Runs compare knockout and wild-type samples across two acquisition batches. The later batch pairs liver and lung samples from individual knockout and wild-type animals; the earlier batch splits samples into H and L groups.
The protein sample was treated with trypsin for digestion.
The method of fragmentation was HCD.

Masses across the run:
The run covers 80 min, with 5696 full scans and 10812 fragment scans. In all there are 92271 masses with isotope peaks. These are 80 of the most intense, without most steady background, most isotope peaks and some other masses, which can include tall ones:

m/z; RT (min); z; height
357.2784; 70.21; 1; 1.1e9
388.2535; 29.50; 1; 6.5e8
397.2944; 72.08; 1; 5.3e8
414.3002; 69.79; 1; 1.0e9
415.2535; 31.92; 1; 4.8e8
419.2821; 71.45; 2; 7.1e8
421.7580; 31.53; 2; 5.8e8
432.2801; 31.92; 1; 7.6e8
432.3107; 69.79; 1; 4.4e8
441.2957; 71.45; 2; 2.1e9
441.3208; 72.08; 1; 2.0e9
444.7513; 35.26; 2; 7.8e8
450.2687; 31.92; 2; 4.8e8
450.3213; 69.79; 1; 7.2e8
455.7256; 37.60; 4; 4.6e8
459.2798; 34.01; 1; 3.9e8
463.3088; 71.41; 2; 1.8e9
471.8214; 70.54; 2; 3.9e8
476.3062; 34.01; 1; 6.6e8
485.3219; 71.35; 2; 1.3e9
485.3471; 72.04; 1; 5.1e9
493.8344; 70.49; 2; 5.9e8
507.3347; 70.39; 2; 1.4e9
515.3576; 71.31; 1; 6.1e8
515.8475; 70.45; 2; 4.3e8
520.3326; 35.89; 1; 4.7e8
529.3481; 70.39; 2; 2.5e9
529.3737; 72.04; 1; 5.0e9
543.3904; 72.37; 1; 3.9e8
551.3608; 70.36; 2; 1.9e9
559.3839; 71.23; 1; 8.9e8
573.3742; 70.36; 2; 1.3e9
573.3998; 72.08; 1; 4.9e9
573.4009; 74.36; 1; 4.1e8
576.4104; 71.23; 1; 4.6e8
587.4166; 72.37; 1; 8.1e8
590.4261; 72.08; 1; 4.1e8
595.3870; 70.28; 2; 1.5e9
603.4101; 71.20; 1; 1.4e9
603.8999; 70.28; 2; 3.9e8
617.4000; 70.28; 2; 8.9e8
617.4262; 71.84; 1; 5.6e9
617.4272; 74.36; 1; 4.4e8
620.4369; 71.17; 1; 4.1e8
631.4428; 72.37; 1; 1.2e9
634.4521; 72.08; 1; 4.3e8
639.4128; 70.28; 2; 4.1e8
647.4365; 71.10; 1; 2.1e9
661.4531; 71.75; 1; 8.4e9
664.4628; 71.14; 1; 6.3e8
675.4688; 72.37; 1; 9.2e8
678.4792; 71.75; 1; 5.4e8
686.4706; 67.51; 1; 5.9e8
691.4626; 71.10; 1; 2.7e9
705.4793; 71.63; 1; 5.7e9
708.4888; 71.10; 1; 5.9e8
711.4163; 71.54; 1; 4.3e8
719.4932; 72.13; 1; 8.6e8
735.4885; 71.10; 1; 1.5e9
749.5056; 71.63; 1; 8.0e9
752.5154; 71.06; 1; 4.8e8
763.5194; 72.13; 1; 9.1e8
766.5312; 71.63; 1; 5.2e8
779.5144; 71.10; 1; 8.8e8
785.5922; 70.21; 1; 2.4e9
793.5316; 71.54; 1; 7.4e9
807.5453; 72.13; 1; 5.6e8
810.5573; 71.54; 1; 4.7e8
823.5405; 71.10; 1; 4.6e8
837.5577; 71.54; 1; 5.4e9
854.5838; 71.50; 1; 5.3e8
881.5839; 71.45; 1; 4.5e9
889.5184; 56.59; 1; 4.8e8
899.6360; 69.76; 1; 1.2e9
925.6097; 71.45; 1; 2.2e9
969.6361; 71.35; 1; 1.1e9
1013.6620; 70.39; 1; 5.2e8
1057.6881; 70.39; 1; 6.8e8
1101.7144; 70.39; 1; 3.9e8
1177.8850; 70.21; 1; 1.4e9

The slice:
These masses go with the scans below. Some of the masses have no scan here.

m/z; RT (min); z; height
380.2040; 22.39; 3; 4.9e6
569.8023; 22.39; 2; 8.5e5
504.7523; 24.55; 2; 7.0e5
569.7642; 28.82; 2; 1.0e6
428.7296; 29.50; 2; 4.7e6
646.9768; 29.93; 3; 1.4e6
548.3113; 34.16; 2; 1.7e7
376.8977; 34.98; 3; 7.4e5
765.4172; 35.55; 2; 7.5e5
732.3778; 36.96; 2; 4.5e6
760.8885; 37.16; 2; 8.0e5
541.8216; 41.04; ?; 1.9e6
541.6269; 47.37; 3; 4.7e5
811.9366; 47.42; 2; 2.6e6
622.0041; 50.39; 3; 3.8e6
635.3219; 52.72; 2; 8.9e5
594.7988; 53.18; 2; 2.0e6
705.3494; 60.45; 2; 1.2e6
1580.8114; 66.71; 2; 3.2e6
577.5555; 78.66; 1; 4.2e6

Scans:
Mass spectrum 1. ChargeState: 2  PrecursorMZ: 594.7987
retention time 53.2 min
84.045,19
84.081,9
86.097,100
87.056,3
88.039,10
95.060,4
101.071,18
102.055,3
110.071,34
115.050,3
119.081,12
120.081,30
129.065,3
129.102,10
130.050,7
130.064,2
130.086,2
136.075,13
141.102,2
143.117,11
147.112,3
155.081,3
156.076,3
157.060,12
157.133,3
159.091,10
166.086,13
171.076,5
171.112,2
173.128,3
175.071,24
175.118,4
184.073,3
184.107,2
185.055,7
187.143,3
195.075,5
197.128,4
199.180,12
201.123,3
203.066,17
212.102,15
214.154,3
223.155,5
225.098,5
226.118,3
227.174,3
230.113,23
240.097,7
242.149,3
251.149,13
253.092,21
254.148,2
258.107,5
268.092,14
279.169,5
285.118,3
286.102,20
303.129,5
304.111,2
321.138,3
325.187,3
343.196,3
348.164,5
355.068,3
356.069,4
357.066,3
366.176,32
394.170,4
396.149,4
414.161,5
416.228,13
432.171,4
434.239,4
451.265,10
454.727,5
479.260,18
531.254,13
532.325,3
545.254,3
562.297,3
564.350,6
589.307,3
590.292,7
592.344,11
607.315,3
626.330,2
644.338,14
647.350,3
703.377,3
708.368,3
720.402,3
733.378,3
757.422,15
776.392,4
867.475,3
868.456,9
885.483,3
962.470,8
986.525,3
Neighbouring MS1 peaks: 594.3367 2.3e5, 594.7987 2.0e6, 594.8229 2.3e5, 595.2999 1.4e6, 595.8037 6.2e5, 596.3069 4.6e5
Fragment annotation:
- y1 +F, 166.086
- y2 +L, 279.169
- y3 +H, 416.228
- y4 +D, 531.254
- y5 +L, 644.338
- y6 +L, 757.422
- y7 +Q, 885.483
- y8 +T, 986.525
- b2 +DS, 203.066
- b3 +T, 304.111
- b4 +Q, 432.171
- b5 +L, 545.254
- y5-H2O, 626.330
- y7-H2O, 867.475
- y7-NH3, 868.456
- y7-H2O 2+, 434.239
- b2-H2O, 185.055
- b3-H2O, 286.102
- b4-H2O, 414.161
- a1, 88.039
- a2, 175.071
- int(LL-CO), 199.180
- int(TQ-H2O), 212.102
- int(QL-CO), 214.154
- int(HL-CO), 223.155
- int(DH-CO), 225.098
- int(LL), 227.174
- int(TQ), 230.113
- int(QL), 242.149
- int(HL), 251.149
- int(DH), 253.092
- int(TQL-H2O), 325.187
- int(TQL), 343.196
- int(LDH), 366.176
- int(LLDH), 479.260
- imm(Q-NH3), 84.045
- imm(L/I), 86.097
- imm(Q), 101.071
- imm(H), 110.071
- imm(F), 120.081
Best candidate: DSTQLLDHLF [secure, 99%]

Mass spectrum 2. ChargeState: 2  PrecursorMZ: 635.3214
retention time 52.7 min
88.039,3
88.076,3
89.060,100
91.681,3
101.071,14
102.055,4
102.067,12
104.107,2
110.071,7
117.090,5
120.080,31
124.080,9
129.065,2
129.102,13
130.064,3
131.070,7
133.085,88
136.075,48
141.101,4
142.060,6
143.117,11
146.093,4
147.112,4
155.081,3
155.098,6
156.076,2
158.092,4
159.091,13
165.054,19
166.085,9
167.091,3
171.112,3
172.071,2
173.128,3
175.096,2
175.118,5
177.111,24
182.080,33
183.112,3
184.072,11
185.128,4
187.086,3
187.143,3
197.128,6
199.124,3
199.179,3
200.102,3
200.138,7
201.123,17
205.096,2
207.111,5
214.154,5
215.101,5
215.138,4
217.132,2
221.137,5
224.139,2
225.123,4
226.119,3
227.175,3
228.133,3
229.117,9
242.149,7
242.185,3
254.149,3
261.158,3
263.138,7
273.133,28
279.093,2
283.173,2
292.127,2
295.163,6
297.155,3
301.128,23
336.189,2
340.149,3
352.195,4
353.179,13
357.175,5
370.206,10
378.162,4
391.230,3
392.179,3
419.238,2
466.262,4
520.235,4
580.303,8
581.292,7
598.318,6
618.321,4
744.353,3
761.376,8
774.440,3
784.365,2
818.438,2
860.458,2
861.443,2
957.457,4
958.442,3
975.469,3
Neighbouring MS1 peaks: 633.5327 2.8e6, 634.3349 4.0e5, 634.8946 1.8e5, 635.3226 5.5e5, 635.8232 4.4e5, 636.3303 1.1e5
Fragment annotation:
- y1 +Y, 182.080
- y2 +L, 295.163
- b2 +QL, 242.149
- b3 +Q, 370.206
- b5 +LD, 598.318
- b6 +Y, 761.376
- b8 +VD, 975.469
- y3-H2O, 392.179
- b2-H2O, 224.139
- b2-NH3, 225.123
- b3-H2O, 352.195
- b3-NH3, 353.179
- b4-NH3, 466.262
- b5-H2O, 580.303
- b5-NH3, 581.292
- b6-NH3, 744.353
- b8-H2O, 957.457
- b8-NH3, 958.442
- a1, 101.071
- a2, 214.154
- int(QLD), 357.175
- int(DYV), 378.162
- int(QLDY), 520.235
- imm(D), 88.039
- imm(Y), 136.075
Best candidate: QLQLDYVDLY [secure, 99%]

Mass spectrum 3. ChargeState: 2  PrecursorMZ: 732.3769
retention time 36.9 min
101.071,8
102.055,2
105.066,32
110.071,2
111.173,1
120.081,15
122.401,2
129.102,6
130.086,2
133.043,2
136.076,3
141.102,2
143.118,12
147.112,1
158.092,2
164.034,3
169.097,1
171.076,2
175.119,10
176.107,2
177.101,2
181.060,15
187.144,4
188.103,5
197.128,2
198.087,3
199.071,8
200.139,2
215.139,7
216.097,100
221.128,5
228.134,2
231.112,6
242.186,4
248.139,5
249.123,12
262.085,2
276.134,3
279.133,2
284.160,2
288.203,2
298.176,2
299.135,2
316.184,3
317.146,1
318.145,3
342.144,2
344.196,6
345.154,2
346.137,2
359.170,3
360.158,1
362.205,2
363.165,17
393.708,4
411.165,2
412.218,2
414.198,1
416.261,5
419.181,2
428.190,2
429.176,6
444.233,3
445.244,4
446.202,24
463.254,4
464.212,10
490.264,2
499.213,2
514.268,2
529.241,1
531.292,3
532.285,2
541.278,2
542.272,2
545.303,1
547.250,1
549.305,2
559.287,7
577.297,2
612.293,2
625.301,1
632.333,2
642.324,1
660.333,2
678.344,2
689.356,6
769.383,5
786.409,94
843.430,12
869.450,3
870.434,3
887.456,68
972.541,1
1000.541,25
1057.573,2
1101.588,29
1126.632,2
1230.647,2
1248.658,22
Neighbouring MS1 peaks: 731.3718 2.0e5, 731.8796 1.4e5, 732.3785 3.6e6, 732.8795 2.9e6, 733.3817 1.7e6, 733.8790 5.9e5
Fragment annotation:
- y1 +R, 175.119
- y2 +I, 288.203
- y3 +Q, 416.261
- y4 +E, 545.303
- y5 +S, 632.333
- y6 +G, 689.356
- y7 +P, 786.409
- y7 2+, 393.708
- y8 +T, 887.456
- y8 2+, 444.233
- y9 +I, 1000.541
- y10 +T, 1101.588
- y11 +F, 1248.658
- b2 +SQ, 216.097
- b3 +F, 363.165
- b4 +T, 464.212
- b5 +I, 577.297
- b6 +T, 678.344
- y1-NH3, 158.092
- y7-NH3, 769.383
- y8-H2O, 869.450
- y8-NH3, 870.434
- y11-H2O, 1230.647
- b2-H2O, 198.087
- b2-NH3, 199.071
- b3-H2O, 345.154
- b3-NH3, 346.137
- b4-H2O, 446.202
- b5-H2O, 559.287
- b6-H2O, 660.333
- a2, 188.103
- a5, 549.305
- int(TI-CO), 187.144
- int(TI-H2O), 197.128
- int(TI), 215.139
- int(FT-CO), 221.128
- int(FT-H2O), 231.112
- int(QF-CO), 248.139
- int(FT), 249.123
- int(QF), 276.134
- int(TIT-H2O), 298.176
- int(TIT), 316.184
- int(FTI-H2O), 344.196
- int(FTI), 362.205
- int(FTIT), 463.254
- int(QFTI), 490.264
- int(PGSEQ), 499.213
- int(PGSEQI), 612.293
- imm(Q), 101.071
- imm(E), 102.055
- imm(F), 120.081
Best candidate: SQFTITPGSEQIR [secure, 99%]

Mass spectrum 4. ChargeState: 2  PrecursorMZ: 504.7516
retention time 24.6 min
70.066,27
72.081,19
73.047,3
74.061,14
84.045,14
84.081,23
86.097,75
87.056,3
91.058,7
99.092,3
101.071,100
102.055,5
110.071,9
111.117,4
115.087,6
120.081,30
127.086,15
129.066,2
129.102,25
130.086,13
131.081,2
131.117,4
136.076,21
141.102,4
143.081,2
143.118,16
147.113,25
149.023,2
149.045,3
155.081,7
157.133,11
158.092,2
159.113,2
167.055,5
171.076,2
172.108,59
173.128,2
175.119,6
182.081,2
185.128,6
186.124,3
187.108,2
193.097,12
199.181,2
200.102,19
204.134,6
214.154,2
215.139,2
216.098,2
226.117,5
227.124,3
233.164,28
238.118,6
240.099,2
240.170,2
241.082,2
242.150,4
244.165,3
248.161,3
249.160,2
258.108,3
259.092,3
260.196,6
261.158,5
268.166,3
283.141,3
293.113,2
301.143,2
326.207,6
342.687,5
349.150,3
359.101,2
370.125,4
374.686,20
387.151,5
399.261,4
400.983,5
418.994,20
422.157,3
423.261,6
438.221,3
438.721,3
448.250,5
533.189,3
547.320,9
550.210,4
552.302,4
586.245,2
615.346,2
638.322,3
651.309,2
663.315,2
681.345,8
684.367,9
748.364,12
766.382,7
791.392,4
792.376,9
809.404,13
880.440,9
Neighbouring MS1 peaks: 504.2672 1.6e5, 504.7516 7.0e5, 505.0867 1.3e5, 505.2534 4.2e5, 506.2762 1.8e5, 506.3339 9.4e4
Fragment annotation:
- y1 +K, 147.113
- y2 +I, 260.196
- y3 +Y, 423.261
- y4 +E, 552.302
- y5 +E, 681.345
- y6 +Q, 809.404
- y7 +A, 880.440
- b1 +(cam)-A, 129.066
- b2 +A, 200.102
- b5 +QEE, 586.245
- y1-H2O, 129.102
- y1-NH3, 130.086
- y6-H2O, 791.392
- y6-NH3, 792.376
- a1, 101.071
- a2, 172.108
- int(QE-H2O), 240.099
- int(EE-H2O), 241.082
- int(QE), 258.108
- int(EE), 259.092
- int(EY), 293.113
- int(QEE), 387.151
- int(EEY), 422.157
- int(QEEY), 550.210
- imm(E-H2O), 84.045
- imm(K-NH3), 84.081
- imm(L/I), 86.097
- imm(E), 102.055
- imm(Y), 136.076
Best candidate: (cam)-AAQEEYIK [favoured, 80%]

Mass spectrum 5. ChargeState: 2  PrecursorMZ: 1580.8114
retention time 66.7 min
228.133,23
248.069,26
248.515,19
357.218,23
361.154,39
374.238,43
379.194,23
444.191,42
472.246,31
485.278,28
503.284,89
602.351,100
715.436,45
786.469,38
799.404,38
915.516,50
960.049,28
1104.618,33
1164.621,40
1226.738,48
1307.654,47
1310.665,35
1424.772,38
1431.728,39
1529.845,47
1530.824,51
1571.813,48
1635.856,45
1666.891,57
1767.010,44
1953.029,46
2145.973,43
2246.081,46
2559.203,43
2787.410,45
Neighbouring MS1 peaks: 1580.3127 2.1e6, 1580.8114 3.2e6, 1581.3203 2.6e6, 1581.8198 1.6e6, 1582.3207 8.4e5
Fragment annotation:
- y3 +NLK, 374.238
- y4 +E, 503.284
- y5 +V, 602.351
- y6 +I, 715.436
- y7 +A, 786.469
- y8 +E, 915.516
- y11 +LVV, 1226.738
- y14 +STD, 1529.845
- y15 +H, 1666.891
- y3-NH3, 357.218
- y4-H2O, 485.278
- b4-H2O, 444.191
- prec-NH3 2+, 1571.813
- int(NL), 228.133
- int(SC(cam)), 248.069
- int(LSC(cam)), 361.154
Best candidate: TLSC(cam)LSTSTDAASVVHSTDLVVEAIVENLK selected as M+1 [probable, 90%]

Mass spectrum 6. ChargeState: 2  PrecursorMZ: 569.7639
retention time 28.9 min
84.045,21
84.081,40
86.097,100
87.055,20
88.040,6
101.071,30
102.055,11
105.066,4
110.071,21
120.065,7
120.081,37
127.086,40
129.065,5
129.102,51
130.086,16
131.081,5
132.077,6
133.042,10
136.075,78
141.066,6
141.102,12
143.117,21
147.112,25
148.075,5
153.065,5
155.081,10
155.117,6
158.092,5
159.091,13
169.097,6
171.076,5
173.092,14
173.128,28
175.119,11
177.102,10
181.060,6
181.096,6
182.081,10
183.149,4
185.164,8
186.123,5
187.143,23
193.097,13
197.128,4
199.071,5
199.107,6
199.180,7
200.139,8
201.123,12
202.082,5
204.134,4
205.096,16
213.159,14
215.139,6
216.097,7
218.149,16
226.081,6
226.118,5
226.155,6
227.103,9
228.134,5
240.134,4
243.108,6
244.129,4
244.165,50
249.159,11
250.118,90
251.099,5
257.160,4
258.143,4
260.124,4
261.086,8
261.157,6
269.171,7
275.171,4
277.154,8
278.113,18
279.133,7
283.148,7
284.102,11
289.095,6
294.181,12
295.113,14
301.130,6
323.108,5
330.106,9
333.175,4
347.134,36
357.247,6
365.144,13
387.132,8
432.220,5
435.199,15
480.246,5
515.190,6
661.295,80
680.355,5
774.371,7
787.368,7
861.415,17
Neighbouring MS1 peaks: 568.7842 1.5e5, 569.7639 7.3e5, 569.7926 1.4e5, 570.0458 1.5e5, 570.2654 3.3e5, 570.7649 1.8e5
Fragment annotation:
- y1 +K, 147.112
- y2 +Q, 275.171
- y3 +C(cam), 435.199
- y5 +PE, 661.295
- y7 +SI, 861.415
- b2 +(cam)-GY, 278.113
- b3 +S, 365.144
- y1-H2O, 129.102
- y1-NH3, 130.086
- y2-H2O, 257.160
- y2-NH3, 258.143
- b3-H2O, 347.134
- a1, 87.055
- a2, 250.118
- int(PEC(cam)), 387.132
- int(PEC(cam)Q), 515.190
- imm(E-H2O), 84.045
- imm(K-NH3), 84.081
- imm(L/I), 86.097
- imm(Q), 101.071
- imm(E), 102.055
- imm(C(cam)), 133.042
- imm(Y), 136.075
Best candidate: (cam)-GYSIPEC(cam)QK [favoured, 65%]

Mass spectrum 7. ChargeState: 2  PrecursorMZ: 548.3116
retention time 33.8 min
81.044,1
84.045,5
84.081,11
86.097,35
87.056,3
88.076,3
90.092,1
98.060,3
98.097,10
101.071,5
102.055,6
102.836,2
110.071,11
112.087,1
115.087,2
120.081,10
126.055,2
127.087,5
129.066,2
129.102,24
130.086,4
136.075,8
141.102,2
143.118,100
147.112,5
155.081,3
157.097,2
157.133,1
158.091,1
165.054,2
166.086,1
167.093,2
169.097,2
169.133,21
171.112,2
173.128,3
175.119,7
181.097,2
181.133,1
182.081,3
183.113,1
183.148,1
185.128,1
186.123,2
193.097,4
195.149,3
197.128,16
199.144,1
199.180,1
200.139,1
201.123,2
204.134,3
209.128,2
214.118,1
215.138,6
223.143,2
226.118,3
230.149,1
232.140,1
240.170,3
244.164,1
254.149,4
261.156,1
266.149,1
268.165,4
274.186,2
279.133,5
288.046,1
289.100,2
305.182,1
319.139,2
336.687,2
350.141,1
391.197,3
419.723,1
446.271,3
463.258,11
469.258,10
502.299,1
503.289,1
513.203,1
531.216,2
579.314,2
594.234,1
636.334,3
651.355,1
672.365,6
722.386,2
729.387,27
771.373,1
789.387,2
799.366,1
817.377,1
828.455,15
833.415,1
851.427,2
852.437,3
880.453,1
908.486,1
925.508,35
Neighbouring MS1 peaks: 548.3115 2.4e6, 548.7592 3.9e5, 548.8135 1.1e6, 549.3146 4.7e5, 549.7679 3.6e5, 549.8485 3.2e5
Fragment annotation:
- y1 +R, 175.119
- y2 +G, 232.140
- y4 +TL, 446.271
- y6 +PE, 672.365
- y6 2+, 336.687
- y7 +G, 729.387
- y8 +V, 828.455
- y9 +P, 925.508
- y9 2+, 463.258
- b1 +(cam)-I, 171.112
- b2 +P, 268.165
- y1-NH3, 158.091
- y9-NH3, 908.486
- a1, 143.118
- a2, 240.170
- int(GP-CO), 127.087
- int(VG-CO), 129.102
- int(GP), 155.081
- int(VG), 157.097
- int(PV-CO), 169.133
- int(PV), 197.128
- int(TL), 215.138
- int(PVG), 254.149
- imm(E-H2O), 84.045
- imm(L/I), 86.097
- imm(E), 102.055
- imm(R-NH3), 112.087
Best candidate: (cam)-IPVGPETLGR [probable, 90%]

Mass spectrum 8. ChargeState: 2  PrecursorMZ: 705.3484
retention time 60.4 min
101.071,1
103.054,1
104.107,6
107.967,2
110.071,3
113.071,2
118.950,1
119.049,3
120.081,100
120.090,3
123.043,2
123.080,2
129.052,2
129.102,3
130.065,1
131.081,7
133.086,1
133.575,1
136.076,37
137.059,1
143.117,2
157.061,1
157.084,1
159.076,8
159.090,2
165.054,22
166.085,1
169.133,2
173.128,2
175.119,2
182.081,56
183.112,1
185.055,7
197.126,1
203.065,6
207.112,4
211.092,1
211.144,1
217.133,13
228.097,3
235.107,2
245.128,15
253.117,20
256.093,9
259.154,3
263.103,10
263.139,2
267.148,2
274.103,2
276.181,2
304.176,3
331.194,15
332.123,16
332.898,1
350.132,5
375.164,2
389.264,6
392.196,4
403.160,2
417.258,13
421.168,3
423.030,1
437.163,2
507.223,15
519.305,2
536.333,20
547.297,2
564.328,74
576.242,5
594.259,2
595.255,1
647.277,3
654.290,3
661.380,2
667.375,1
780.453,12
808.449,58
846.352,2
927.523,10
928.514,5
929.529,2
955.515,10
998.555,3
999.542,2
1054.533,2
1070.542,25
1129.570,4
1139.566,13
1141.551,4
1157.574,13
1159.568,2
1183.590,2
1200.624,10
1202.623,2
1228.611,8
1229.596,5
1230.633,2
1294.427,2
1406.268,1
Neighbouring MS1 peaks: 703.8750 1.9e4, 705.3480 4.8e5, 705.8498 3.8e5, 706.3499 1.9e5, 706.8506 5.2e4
Fragment annotation:
- y1 +Y, 182.081
- y2 +A, 253.117
- b2 +RF, 304.176
- b3 +L, 417.258
- b4 +F, 564.328
- b5 +P, 661.380
- b5 2+, 331.194
- b6 +F, 808.449
- b7 +F, 955.515
- b8 +D, 1070.542
- b9 +S, 1157.574
- b10 +A, 1228.611
- y2-H2O, 235.107
- y4-H2O, 437.163
- b4-NH3, 547.297
- b9-H2O, 1139.566
- a2, 276.181
- a3, 389.264
- a4, 536.333
- a6, 780.453
- a7, 927.523
- a10, 1200.624
- int(SA-CO), 131.081
- int(SA), 159.076
- int(DS-H2O), 185.055
- int(DS), 203.065
- int(FP-CO), 217.133
- int(FP), 245.128
- int(DSA-H2O), 256.093
- int(FD), 263.103
- int(DSA), 274.103
- int(FDS-H2O), 332.123
- int(FDS), 350.132
- int(FPF), 392.196
- int(FDSA), 421.168
- int(PFFD), 507.223
- imm(F), 120.081
- imm(Y), 136.076
Best candidate: RFLFPFFDSAY [secure, 99%]

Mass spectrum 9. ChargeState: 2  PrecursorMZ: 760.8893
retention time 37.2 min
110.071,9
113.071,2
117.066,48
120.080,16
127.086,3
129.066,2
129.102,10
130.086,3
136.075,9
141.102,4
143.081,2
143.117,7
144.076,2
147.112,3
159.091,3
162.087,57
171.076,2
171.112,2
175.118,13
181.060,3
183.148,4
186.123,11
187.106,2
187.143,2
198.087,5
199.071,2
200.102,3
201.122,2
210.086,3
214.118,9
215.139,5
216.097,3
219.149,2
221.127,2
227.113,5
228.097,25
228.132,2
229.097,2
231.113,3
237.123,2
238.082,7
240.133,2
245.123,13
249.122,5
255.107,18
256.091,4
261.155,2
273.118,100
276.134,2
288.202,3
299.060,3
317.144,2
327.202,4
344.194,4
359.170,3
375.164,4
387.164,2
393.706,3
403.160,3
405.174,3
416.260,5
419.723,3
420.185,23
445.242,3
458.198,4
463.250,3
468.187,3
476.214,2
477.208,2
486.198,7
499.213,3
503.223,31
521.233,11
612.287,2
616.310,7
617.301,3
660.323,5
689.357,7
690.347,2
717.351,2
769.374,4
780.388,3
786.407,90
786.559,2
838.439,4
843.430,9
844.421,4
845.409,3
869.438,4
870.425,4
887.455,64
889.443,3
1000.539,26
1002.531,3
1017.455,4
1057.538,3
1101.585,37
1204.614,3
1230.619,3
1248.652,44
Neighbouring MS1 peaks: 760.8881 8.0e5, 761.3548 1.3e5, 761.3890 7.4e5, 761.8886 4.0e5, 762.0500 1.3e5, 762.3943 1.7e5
Against scan 3, this peptide measures about 57.02 Da heavier. The peaks in common include that scan's y3, y6, y7, y7 2+, y8, y9, y10 and y11. Moved by the same mass: scan 3's b2 to 273.118, b3 to 420.185, b4 to 521.233.
Fragment annotation:
- y1 +R, 175.118
- y2 +I, 288.202
- y3 +Q, 416.260
- y6 +GSE, 689.357
- y7 +P, 786.407
- y7 2+, 393.706
- y8 +T, 887.455
- y9 +I, 1000.539
- y10 +T, 1101.585
- y11 +F, 1248.652
- b2 +(cam)-SQ, 273.118
- b3 +F, 420.185
- b4 +T, 521.233
- b8, 889.443
- y7-NH3, 769.374
- y8-H2O, 869.438
- y8-NH3, 870.425
- b2-H2O, 255.107
- b2-NH3, 256.091
- b3-NH3, 403.160
- b4-H2O, 503.223
- b5-H2O, 616.310
- b6-H2O, 717.351
- a1, 117.066
- a2, 245.123
- int(TI-CO), 187.143
- int(TI), 215.139
- int(FT-CO), 221.127
- int(FT-H2O), 231.113
- int(FT), 249.122
- int(QF), 276.134
- int(FTIT), 463.250
- int(PGSEQ), 499.213
- imm(F), 120.080
Best candidate: (cam)-SQFTITPGSEQIR [favoured, 70%]

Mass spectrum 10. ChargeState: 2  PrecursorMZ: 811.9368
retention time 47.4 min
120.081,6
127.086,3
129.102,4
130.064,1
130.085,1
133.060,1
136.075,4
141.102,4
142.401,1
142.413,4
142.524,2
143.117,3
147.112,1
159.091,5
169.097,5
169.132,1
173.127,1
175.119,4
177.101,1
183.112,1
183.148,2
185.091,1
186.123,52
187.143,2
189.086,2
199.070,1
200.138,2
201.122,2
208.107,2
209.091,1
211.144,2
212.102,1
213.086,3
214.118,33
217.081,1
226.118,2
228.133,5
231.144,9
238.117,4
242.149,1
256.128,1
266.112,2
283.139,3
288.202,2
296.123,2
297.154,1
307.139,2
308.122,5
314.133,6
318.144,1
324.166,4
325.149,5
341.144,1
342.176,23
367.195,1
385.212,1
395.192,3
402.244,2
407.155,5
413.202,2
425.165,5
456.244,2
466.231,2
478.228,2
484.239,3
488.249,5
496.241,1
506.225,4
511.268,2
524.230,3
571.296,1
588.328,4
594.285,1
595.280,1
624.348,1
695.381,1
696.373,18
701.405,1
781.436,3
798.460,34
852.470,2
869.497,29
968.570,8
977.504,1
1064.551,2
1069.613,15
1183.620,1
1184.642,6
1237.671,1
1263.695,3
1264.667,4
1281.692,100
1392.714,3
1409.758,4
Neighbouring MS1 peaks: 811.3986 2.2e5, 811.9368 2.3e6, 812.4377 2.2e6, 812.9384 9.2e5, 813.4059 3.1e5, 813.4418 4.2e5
Fragment annotation:
- y1 +R, 175.119
- y2 +L, 288.202
- y3 +N, 402.244
- y4 +W, 588.328
- y5 +I, 701.405
- y6 +P, 798.460
- y7 +A, 869.497
- y8 +V, 968.570
- y9 +T, 1069.613
- y10 +D, 1184.642
- y11 +P, 1281.692
- y12 +Q, 1409.758
- b2 +NV, 214.118
- b3 +Q, 342.176
- y4-NH3, 571.296
- y6-NH3, 781.436
- y7-NH3, 852.470
- y11-NH3, 1264.667
- y12-NH3, 1392.714
- y12-H2O 2+, 696.373
- b3-H2O, 324.166
- b3-NH3, 325.149
- a2, 186.123
- int(AP-CO), 141.102
- int(AP), 169.097
- int(TV-CO), 173.127
- int(TV-H2O), 183.112
- int(PI-CO), 183.148
- int(PD-CO), 185.091
- int(DT-CO), 189.086
- int(DT-H2O), 199.070
- int(VQ-CO), 200.138
- int(TV), 201.122
- int(PI), 211.144
- int(PD), 213.086
- int(DT), 217.081
- int(QP), 226.118
- int(VQ), 228.133
- int(PDT-H2O), 296.123
- int(PDT), 314.133
- int(QPD), 341.144
- int(PDTV), 413.202
- int(PDTVA), 484.239
- int(PIWN), 511.268
- int(PIWNL), 624.348
- imm(W), 159.091
Best candidate: NVQPDTVAPIWNLR [secure, 99%]

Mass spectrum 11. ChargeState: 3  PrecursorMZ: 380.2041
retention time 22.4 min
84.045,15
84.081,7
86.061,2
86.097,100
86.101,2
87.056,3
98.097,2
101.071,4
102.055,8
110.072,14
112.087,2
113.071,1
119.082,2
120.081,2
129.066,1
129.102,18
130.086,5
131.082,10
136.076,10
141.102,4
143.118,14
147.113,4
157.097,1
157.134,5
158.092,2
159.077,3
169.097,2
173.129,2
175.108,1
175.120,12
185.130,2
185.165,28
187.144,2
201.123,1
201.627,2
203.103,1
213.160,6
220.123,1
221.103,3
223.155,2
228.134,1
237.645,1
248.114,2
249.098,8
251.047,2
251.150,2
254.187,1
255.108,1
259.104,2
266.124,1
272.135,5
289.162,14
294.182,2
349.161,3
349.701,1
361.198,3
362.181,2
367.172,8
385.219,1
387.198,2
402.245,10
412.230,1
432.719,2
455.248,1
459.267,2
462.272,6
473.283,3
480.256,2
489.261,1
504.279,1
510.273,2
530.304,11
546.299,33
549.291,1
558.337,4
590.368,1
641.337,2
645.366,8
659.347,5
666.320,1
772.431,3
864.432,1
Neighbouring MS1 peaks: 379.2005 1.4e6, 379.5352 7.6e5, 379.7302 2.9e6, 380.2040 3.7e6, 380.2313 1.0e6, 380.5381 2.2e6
Fragment annotation:
- y1 +R, 175.120
- y2 +N, 289.162
- y3 +I, 402.245
- y3 2+, 201.627
- y4 +A, 473.283
- y5 +G, 530.304
- y6 +E, 659.347
- y7 +I, 772.431
- y8 2+ +H, 455.248
- b3 +TQH, 367.172
- b4 +I, 480.256
- b6 +EG, 666.320
- y1-NH3, 158.092
- y2-NH3, 272.135
- y3-NH3, 385.219
- y6-H2O, 641.337
- y9-H2O 2+, 510.273
- b3-H2O, 349.161
- int(GA), 129.066
- int(AI-CO), 157.134
- int(AI), 185.130
- int(HI-CO), 223.155
- int(IN), 228.134
- int(HI), 251.150
- int(QH), 266.124
- imm(E-H2O), 84.045
- imm(L/I), 86.097
- imm(N), 87.056
- imm(Q), 101.071
- imm(E), 102.055
- imm(H), 110.072
- imm(R-NH3), 112.087
Best candidate: TQHIEGAINR [secure, 99%]

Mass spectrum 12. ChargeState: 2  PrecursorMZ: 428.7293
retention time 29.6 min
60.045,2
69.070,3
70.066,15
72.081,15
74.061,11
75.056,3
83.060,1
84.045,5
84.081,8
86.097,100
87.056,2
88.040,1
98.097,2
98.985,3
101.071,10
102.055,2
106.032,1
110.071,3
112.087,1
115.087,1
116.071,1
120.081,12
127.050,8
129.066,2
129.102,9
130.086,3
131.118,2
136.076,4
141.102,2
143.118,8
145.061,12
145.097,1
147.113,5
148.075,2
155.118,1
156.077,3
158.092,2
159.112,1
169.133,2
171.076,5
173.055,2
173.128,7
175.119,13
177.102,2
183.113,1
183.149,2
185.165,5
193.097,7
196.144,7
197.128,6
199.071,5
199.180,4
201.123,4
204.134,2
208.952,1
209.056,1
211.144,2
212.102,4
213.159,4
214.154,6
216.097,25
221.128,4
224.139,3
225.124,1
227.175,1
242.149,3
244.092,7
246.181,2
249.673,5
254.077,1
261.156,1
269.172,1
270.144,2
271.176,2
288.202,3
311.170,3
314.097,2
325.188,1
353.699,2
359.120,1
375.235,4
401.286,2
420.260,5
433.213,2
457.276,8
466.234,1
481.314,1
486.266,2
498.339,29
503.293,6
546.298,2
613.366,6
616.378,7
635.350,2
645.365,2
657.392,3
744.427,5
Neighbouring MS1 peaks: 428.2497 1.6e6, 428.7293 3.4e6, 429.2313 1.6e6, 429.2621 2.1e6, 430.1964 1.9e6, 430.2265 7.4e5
Fragment annotation:
- y1 +R, 175.119
- y2 +L, 288.202
- y3 +I, 401.286
- y4 +P, 498.339
- y4 2+, 249.673
- y5 +D, 613.366
- b1 +(cam)-D, 173.055
- b2 +A, 244.092
- b3 +D, 359.120
- y1-NH3, 158.092
- y2-NH3, 271.176
- y4-NH3, 481.314
- a1, 145.061
- a2, 216.097
- int(PI-CO), 183.149
- int(IL-CO), 199.180
- int(PI), 211.144
- int(IL), 227.175
- imm(P), 70.066
- imm(L/I), 86.097
- imm(D), 88.040
- imm(R-NH3), 112.087
Best candidate: (cam)-DADPILR [probable, 85%]

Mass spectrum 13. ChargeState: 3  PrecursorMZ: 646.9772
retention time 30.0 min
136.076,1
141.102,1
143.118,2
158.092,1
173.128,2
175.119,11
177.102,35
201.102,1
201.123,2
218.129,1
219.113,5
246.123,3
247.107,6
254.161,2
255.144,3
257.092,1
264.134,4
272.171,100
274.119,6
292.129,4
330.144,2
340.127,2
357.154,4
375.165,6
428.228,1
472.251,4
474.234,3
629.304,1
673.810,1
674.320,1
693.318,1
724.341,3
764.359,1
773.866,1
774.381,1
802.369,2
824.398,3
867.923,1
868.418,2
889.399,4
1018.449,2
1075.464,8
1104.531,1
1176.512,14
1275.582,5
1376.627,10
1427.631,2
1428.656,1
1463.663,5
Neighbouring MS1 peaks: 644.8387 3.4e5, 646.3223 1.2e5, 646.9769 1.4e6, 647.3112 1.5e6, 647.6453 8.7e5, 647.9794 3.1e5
Fragment annotation:
- y1 +R, 175.119
- y2 +P, 272.171
- y13 2+, 673.810
- y14 2+ +T, 724.341
- y16 2+ +TV, 824.398
- y17 2+ +S, 867.923
- b2 +(cam)-FS, 292.129
- y1-NH3, 158.092
- y2-H2O, 254.161
- y2-NH3, 255.144
- b2-H2O, 274.119
- b3-H2O, 375.165
- b4-H2O, 474.234
- a1, 177.102
- a2, 264.134
- int(TV-CO), 173.128
- int(TV), 201.123
- int(DTVR), 472.251
- y17 2+ M+1, 868.418
Best candidate: (cam)-FSTVTGESGSADTVRDPR [uncertain, 40%]

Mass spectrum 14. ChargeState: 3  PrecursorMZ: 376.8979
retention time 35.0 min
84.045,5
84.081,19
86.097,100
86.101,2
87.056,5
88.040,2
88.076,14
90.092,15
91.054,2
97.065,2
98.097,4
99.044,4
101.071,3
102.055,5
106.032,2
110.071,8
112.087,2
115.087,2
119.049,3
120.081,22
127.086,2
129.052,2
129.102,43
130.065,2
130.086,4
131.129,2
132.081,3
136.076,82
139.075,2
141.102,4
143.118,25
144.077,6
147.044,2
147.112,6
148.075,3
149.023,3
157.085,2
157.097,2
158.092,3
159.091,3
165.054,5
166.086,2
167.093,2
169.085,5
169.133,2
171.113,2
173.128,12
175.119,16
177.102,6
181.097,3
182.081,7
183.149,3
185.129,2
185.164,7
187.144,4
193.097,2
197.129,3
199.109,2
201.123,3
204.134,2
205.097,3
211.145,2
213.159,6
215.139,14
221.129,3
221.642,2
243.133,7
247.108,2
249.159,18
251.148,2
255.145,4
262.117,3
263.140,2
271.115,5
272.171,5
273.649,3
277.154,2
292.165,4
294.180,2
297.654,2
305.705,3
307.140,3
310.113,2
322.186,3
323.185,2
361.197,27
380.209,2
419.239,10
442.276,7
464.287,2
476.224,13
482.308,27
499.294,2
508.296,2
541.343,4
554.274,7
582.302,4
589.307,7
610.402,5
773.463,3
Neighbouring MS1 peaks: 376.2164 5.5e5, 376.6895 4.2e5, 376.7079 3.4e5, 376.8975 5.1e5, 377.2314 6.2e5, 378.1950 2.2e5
Fragment annotation:
- y1 +R, 175.119
- y2 +P, 272.171
- y4 +PL, 482.308
- y5 +K, 610.402
- y5 2+, 305.705
- y6 +Y, 773.463
- y8 2+ +EL, 508.296
- b2 +LE, 243.133
- y1-NH3, 158.092
- y2-NH3, 255.145
- y8-H2O 2+, 499.294
- a2, 215.139
- imm(E-H2O), 84.045
- imm(K-NH3), 84.081
- imm(L/I), 86.097
- imm(E), 102.055
- imm(R-NH3), 112.087
- imm(Y), 136.076
Best candidate: LELYKPLPR [probable, 90%]

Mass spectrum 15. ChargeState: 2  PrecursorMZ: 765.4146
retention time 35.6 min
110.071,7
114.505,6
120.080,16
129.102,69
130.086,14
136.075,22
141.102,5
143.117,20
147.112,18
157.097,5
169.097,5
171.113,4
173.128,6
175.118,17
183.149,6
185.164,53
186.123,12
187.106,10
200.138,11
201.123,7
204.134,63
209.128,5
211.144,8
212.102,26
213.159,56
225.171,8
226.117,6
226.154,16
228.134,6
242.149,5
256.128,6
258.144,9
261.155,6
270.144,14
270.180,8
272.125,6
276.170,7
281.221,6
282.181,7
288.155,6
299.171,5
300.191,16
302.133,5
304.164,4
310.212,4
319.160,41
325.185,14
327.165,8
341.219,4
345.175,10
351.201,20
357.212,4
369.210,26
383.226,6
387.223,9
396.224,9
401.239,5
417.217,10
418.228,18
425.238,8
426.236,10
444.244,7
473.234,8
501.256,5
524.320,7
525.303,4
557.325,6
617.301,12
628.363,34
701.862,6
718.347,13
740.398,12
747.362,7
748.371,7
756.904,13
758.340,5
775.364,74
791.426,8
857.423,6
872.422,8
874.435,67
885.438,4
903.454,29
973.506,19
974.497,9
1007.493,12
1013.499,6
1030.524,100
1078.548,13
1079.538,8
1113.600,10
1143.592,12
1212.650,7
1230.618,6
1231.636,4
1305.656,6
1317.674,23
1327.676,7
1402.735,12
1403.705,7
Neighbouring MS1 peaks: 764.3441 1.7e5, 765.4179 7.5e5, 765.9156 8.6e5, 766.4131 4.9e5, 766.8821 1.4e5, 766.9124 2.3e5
Fragment annotation:
- y1 +R, 175.118
- y3 +QN, 417.217
- y5 +AE, 617.301
- y6 +T, 718.347
- y7 +G, 775.364
- y8 +V, 874.435
- y9 +V, 973.506
- y10 +G, 1030.524
- y11 +I, 1143.592
- y13 +SS, 1317.674
- b2 +LV, 213.159
- b3 +S, 300.191
- b4 +S, 387.223
- b6 +IG, 557.325
- b12, 1113.600
- y7-NH3, 758.340
- y10-NH3, 1013.499
- b3-H2O, 282.181
- b4-H2O, 369.210
- a2, 185.164
- prec-NH3 2+, 756.904
- int(SIG), 258.144
- int(SSI-H2O), 270.144
- int(IGV), 270.180
- int(SSI), 288.155
- int(TAE), 302.133
- int(SSIG), 345.175
- int(SIGV), 357.212
Best candidate: LVSSIGVVGTAEQNR [secure, 99%]

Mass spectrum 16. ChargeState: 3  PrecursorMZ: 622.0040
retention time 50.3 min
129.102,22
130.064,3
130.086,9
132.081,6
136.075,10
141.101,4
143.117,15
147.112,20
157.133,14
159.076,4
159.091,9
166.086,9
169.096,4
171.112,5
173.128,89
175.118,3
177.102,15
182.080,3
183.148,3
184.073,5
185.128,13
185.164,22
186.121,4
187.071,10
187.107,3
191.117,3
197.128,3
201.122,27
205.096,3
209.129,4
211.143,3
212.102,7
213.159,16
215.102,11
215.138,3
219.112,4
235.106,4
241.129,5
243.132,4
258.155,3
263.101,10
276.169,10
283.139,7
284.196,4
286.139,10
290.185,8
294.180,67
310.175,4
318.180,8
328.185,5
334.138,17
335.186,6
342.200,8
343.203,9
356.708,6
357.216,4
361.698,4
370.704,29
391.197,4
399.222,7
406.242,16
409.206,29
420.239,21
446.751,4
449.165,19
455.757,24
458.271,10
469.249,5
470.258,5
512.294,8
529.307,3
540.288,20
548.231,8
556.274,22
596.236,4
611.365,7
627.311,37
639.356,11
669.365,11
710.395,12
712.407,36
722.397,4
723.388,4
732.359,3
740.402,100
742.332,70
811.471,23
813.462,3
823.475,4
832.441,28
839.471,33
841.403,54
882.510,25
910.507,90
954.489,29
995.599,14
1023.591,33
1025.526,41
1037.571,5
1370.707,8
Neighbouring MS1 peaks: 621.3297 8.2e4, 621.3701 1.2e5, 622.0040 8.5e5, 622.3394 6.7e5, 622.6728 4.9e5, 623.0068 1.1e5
Fragment annotation:
- y1 +K, 147.112
- y2 +F, 294.180
- y3 +D, 409.206
- y4 +F, 556.274
- y5 +A, 627.311
- y6 +D, 742.332
- y7 +V, 841.403
- y8 +L, 954.489
- y9 +A, 1025.526
- y15 2+, 832.441
- b2 +TV, 201.122
- b4 +TR, 458.271
- b6 +PN, 669.365
- b6 2+, 335.186
- b7 +A, 740.402
- b7 2+, 370.704
- b8 +V, 839.471
- b8 2+, 420.239
- b9 +A, 910.507
- b9 2+, 455.757
- b10 +L, 1023.591
- b10 2+, 512.294
- y1-H2O, 129.102
- y1-NH3, 130.086
- y2-H2O, 276.169
- y3-H2O, 391.197
- b7-H2O, 722.397
- b7-H2O 2+, 361.698
- b9-H2O 2+, 446.751
- a2, 173.128
- a7, 712.407
- a8, 811.471
- a9, 882.510
- a10, 995.599
- int(AV-CO), 143.117
- int(AL-CO), 157.133
- int(DA-CO), 159.076
- int(AV), 171.112
- int(AL), 185.128
- int(LV-CO), 185.164
- int(DA), 187.071
- int(VD-CO), 187.107
- int(AF-CO), 191.117
- int(PN), 212.102
- int(LV), 213.159
- int(VD), 215.102
- int(AF), 219.112
- int(FD-CO), 235.106
- int(TR), 258.155
- int(FD), 263.101
- int(PNA), 283.139
- int(VAL), 284.196
- int(VDA), 286.139
- int(LVD), 328.185
- int(DAF), 334.138
- int(ALVD), 399.222
- int(DAFD), 449.165
- int(TRPN), 469.249
Best candidate: TVTRPNAVALVDAFDFK [secure, 99%]

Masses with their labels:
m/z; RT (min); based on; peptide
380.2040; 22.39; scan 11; TQHIEGAINR
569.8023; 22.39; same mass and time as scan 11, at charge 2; TQHIEGAINR
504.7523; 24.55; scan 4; (cam)-AAQEEYIK (uncertain)
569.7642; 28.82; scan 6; (cam)-GYSIPEC(cam)QK (uncertain)
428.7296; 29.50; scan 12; (cam)-DADPILR
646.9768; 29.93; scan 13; (cam)-FSTVTGESGSADTVRDPR (only a guess)
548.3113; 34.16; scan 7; (cam)-IPVGPETLGR
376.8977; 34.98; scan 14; LELYKPLPR
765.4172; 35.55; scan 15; LVSSIGVVGTAEQNR
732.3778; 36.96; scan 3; SQFTITPGSEQIR
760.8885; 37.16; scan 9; (cam)-SQFTITPGSEQIR (uncertain)
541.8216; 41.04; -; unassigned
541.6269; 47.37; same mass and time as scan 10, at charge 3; NVQPDTVAPIWNLR
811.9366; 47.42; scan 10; NVQPDTVAPIWNLR
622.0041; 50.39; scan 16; TVTRPNAVALVDAFDFK
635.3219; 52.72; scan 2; QLQLDYVDLY
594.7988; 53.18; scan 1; DSTQLLDHLF
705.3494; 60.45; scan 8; RFLFPFFDSAY
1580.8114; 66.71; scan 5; TLSC(cam)LSTSTDAASVVHSTDLVVEAIVENLK selected as M+1
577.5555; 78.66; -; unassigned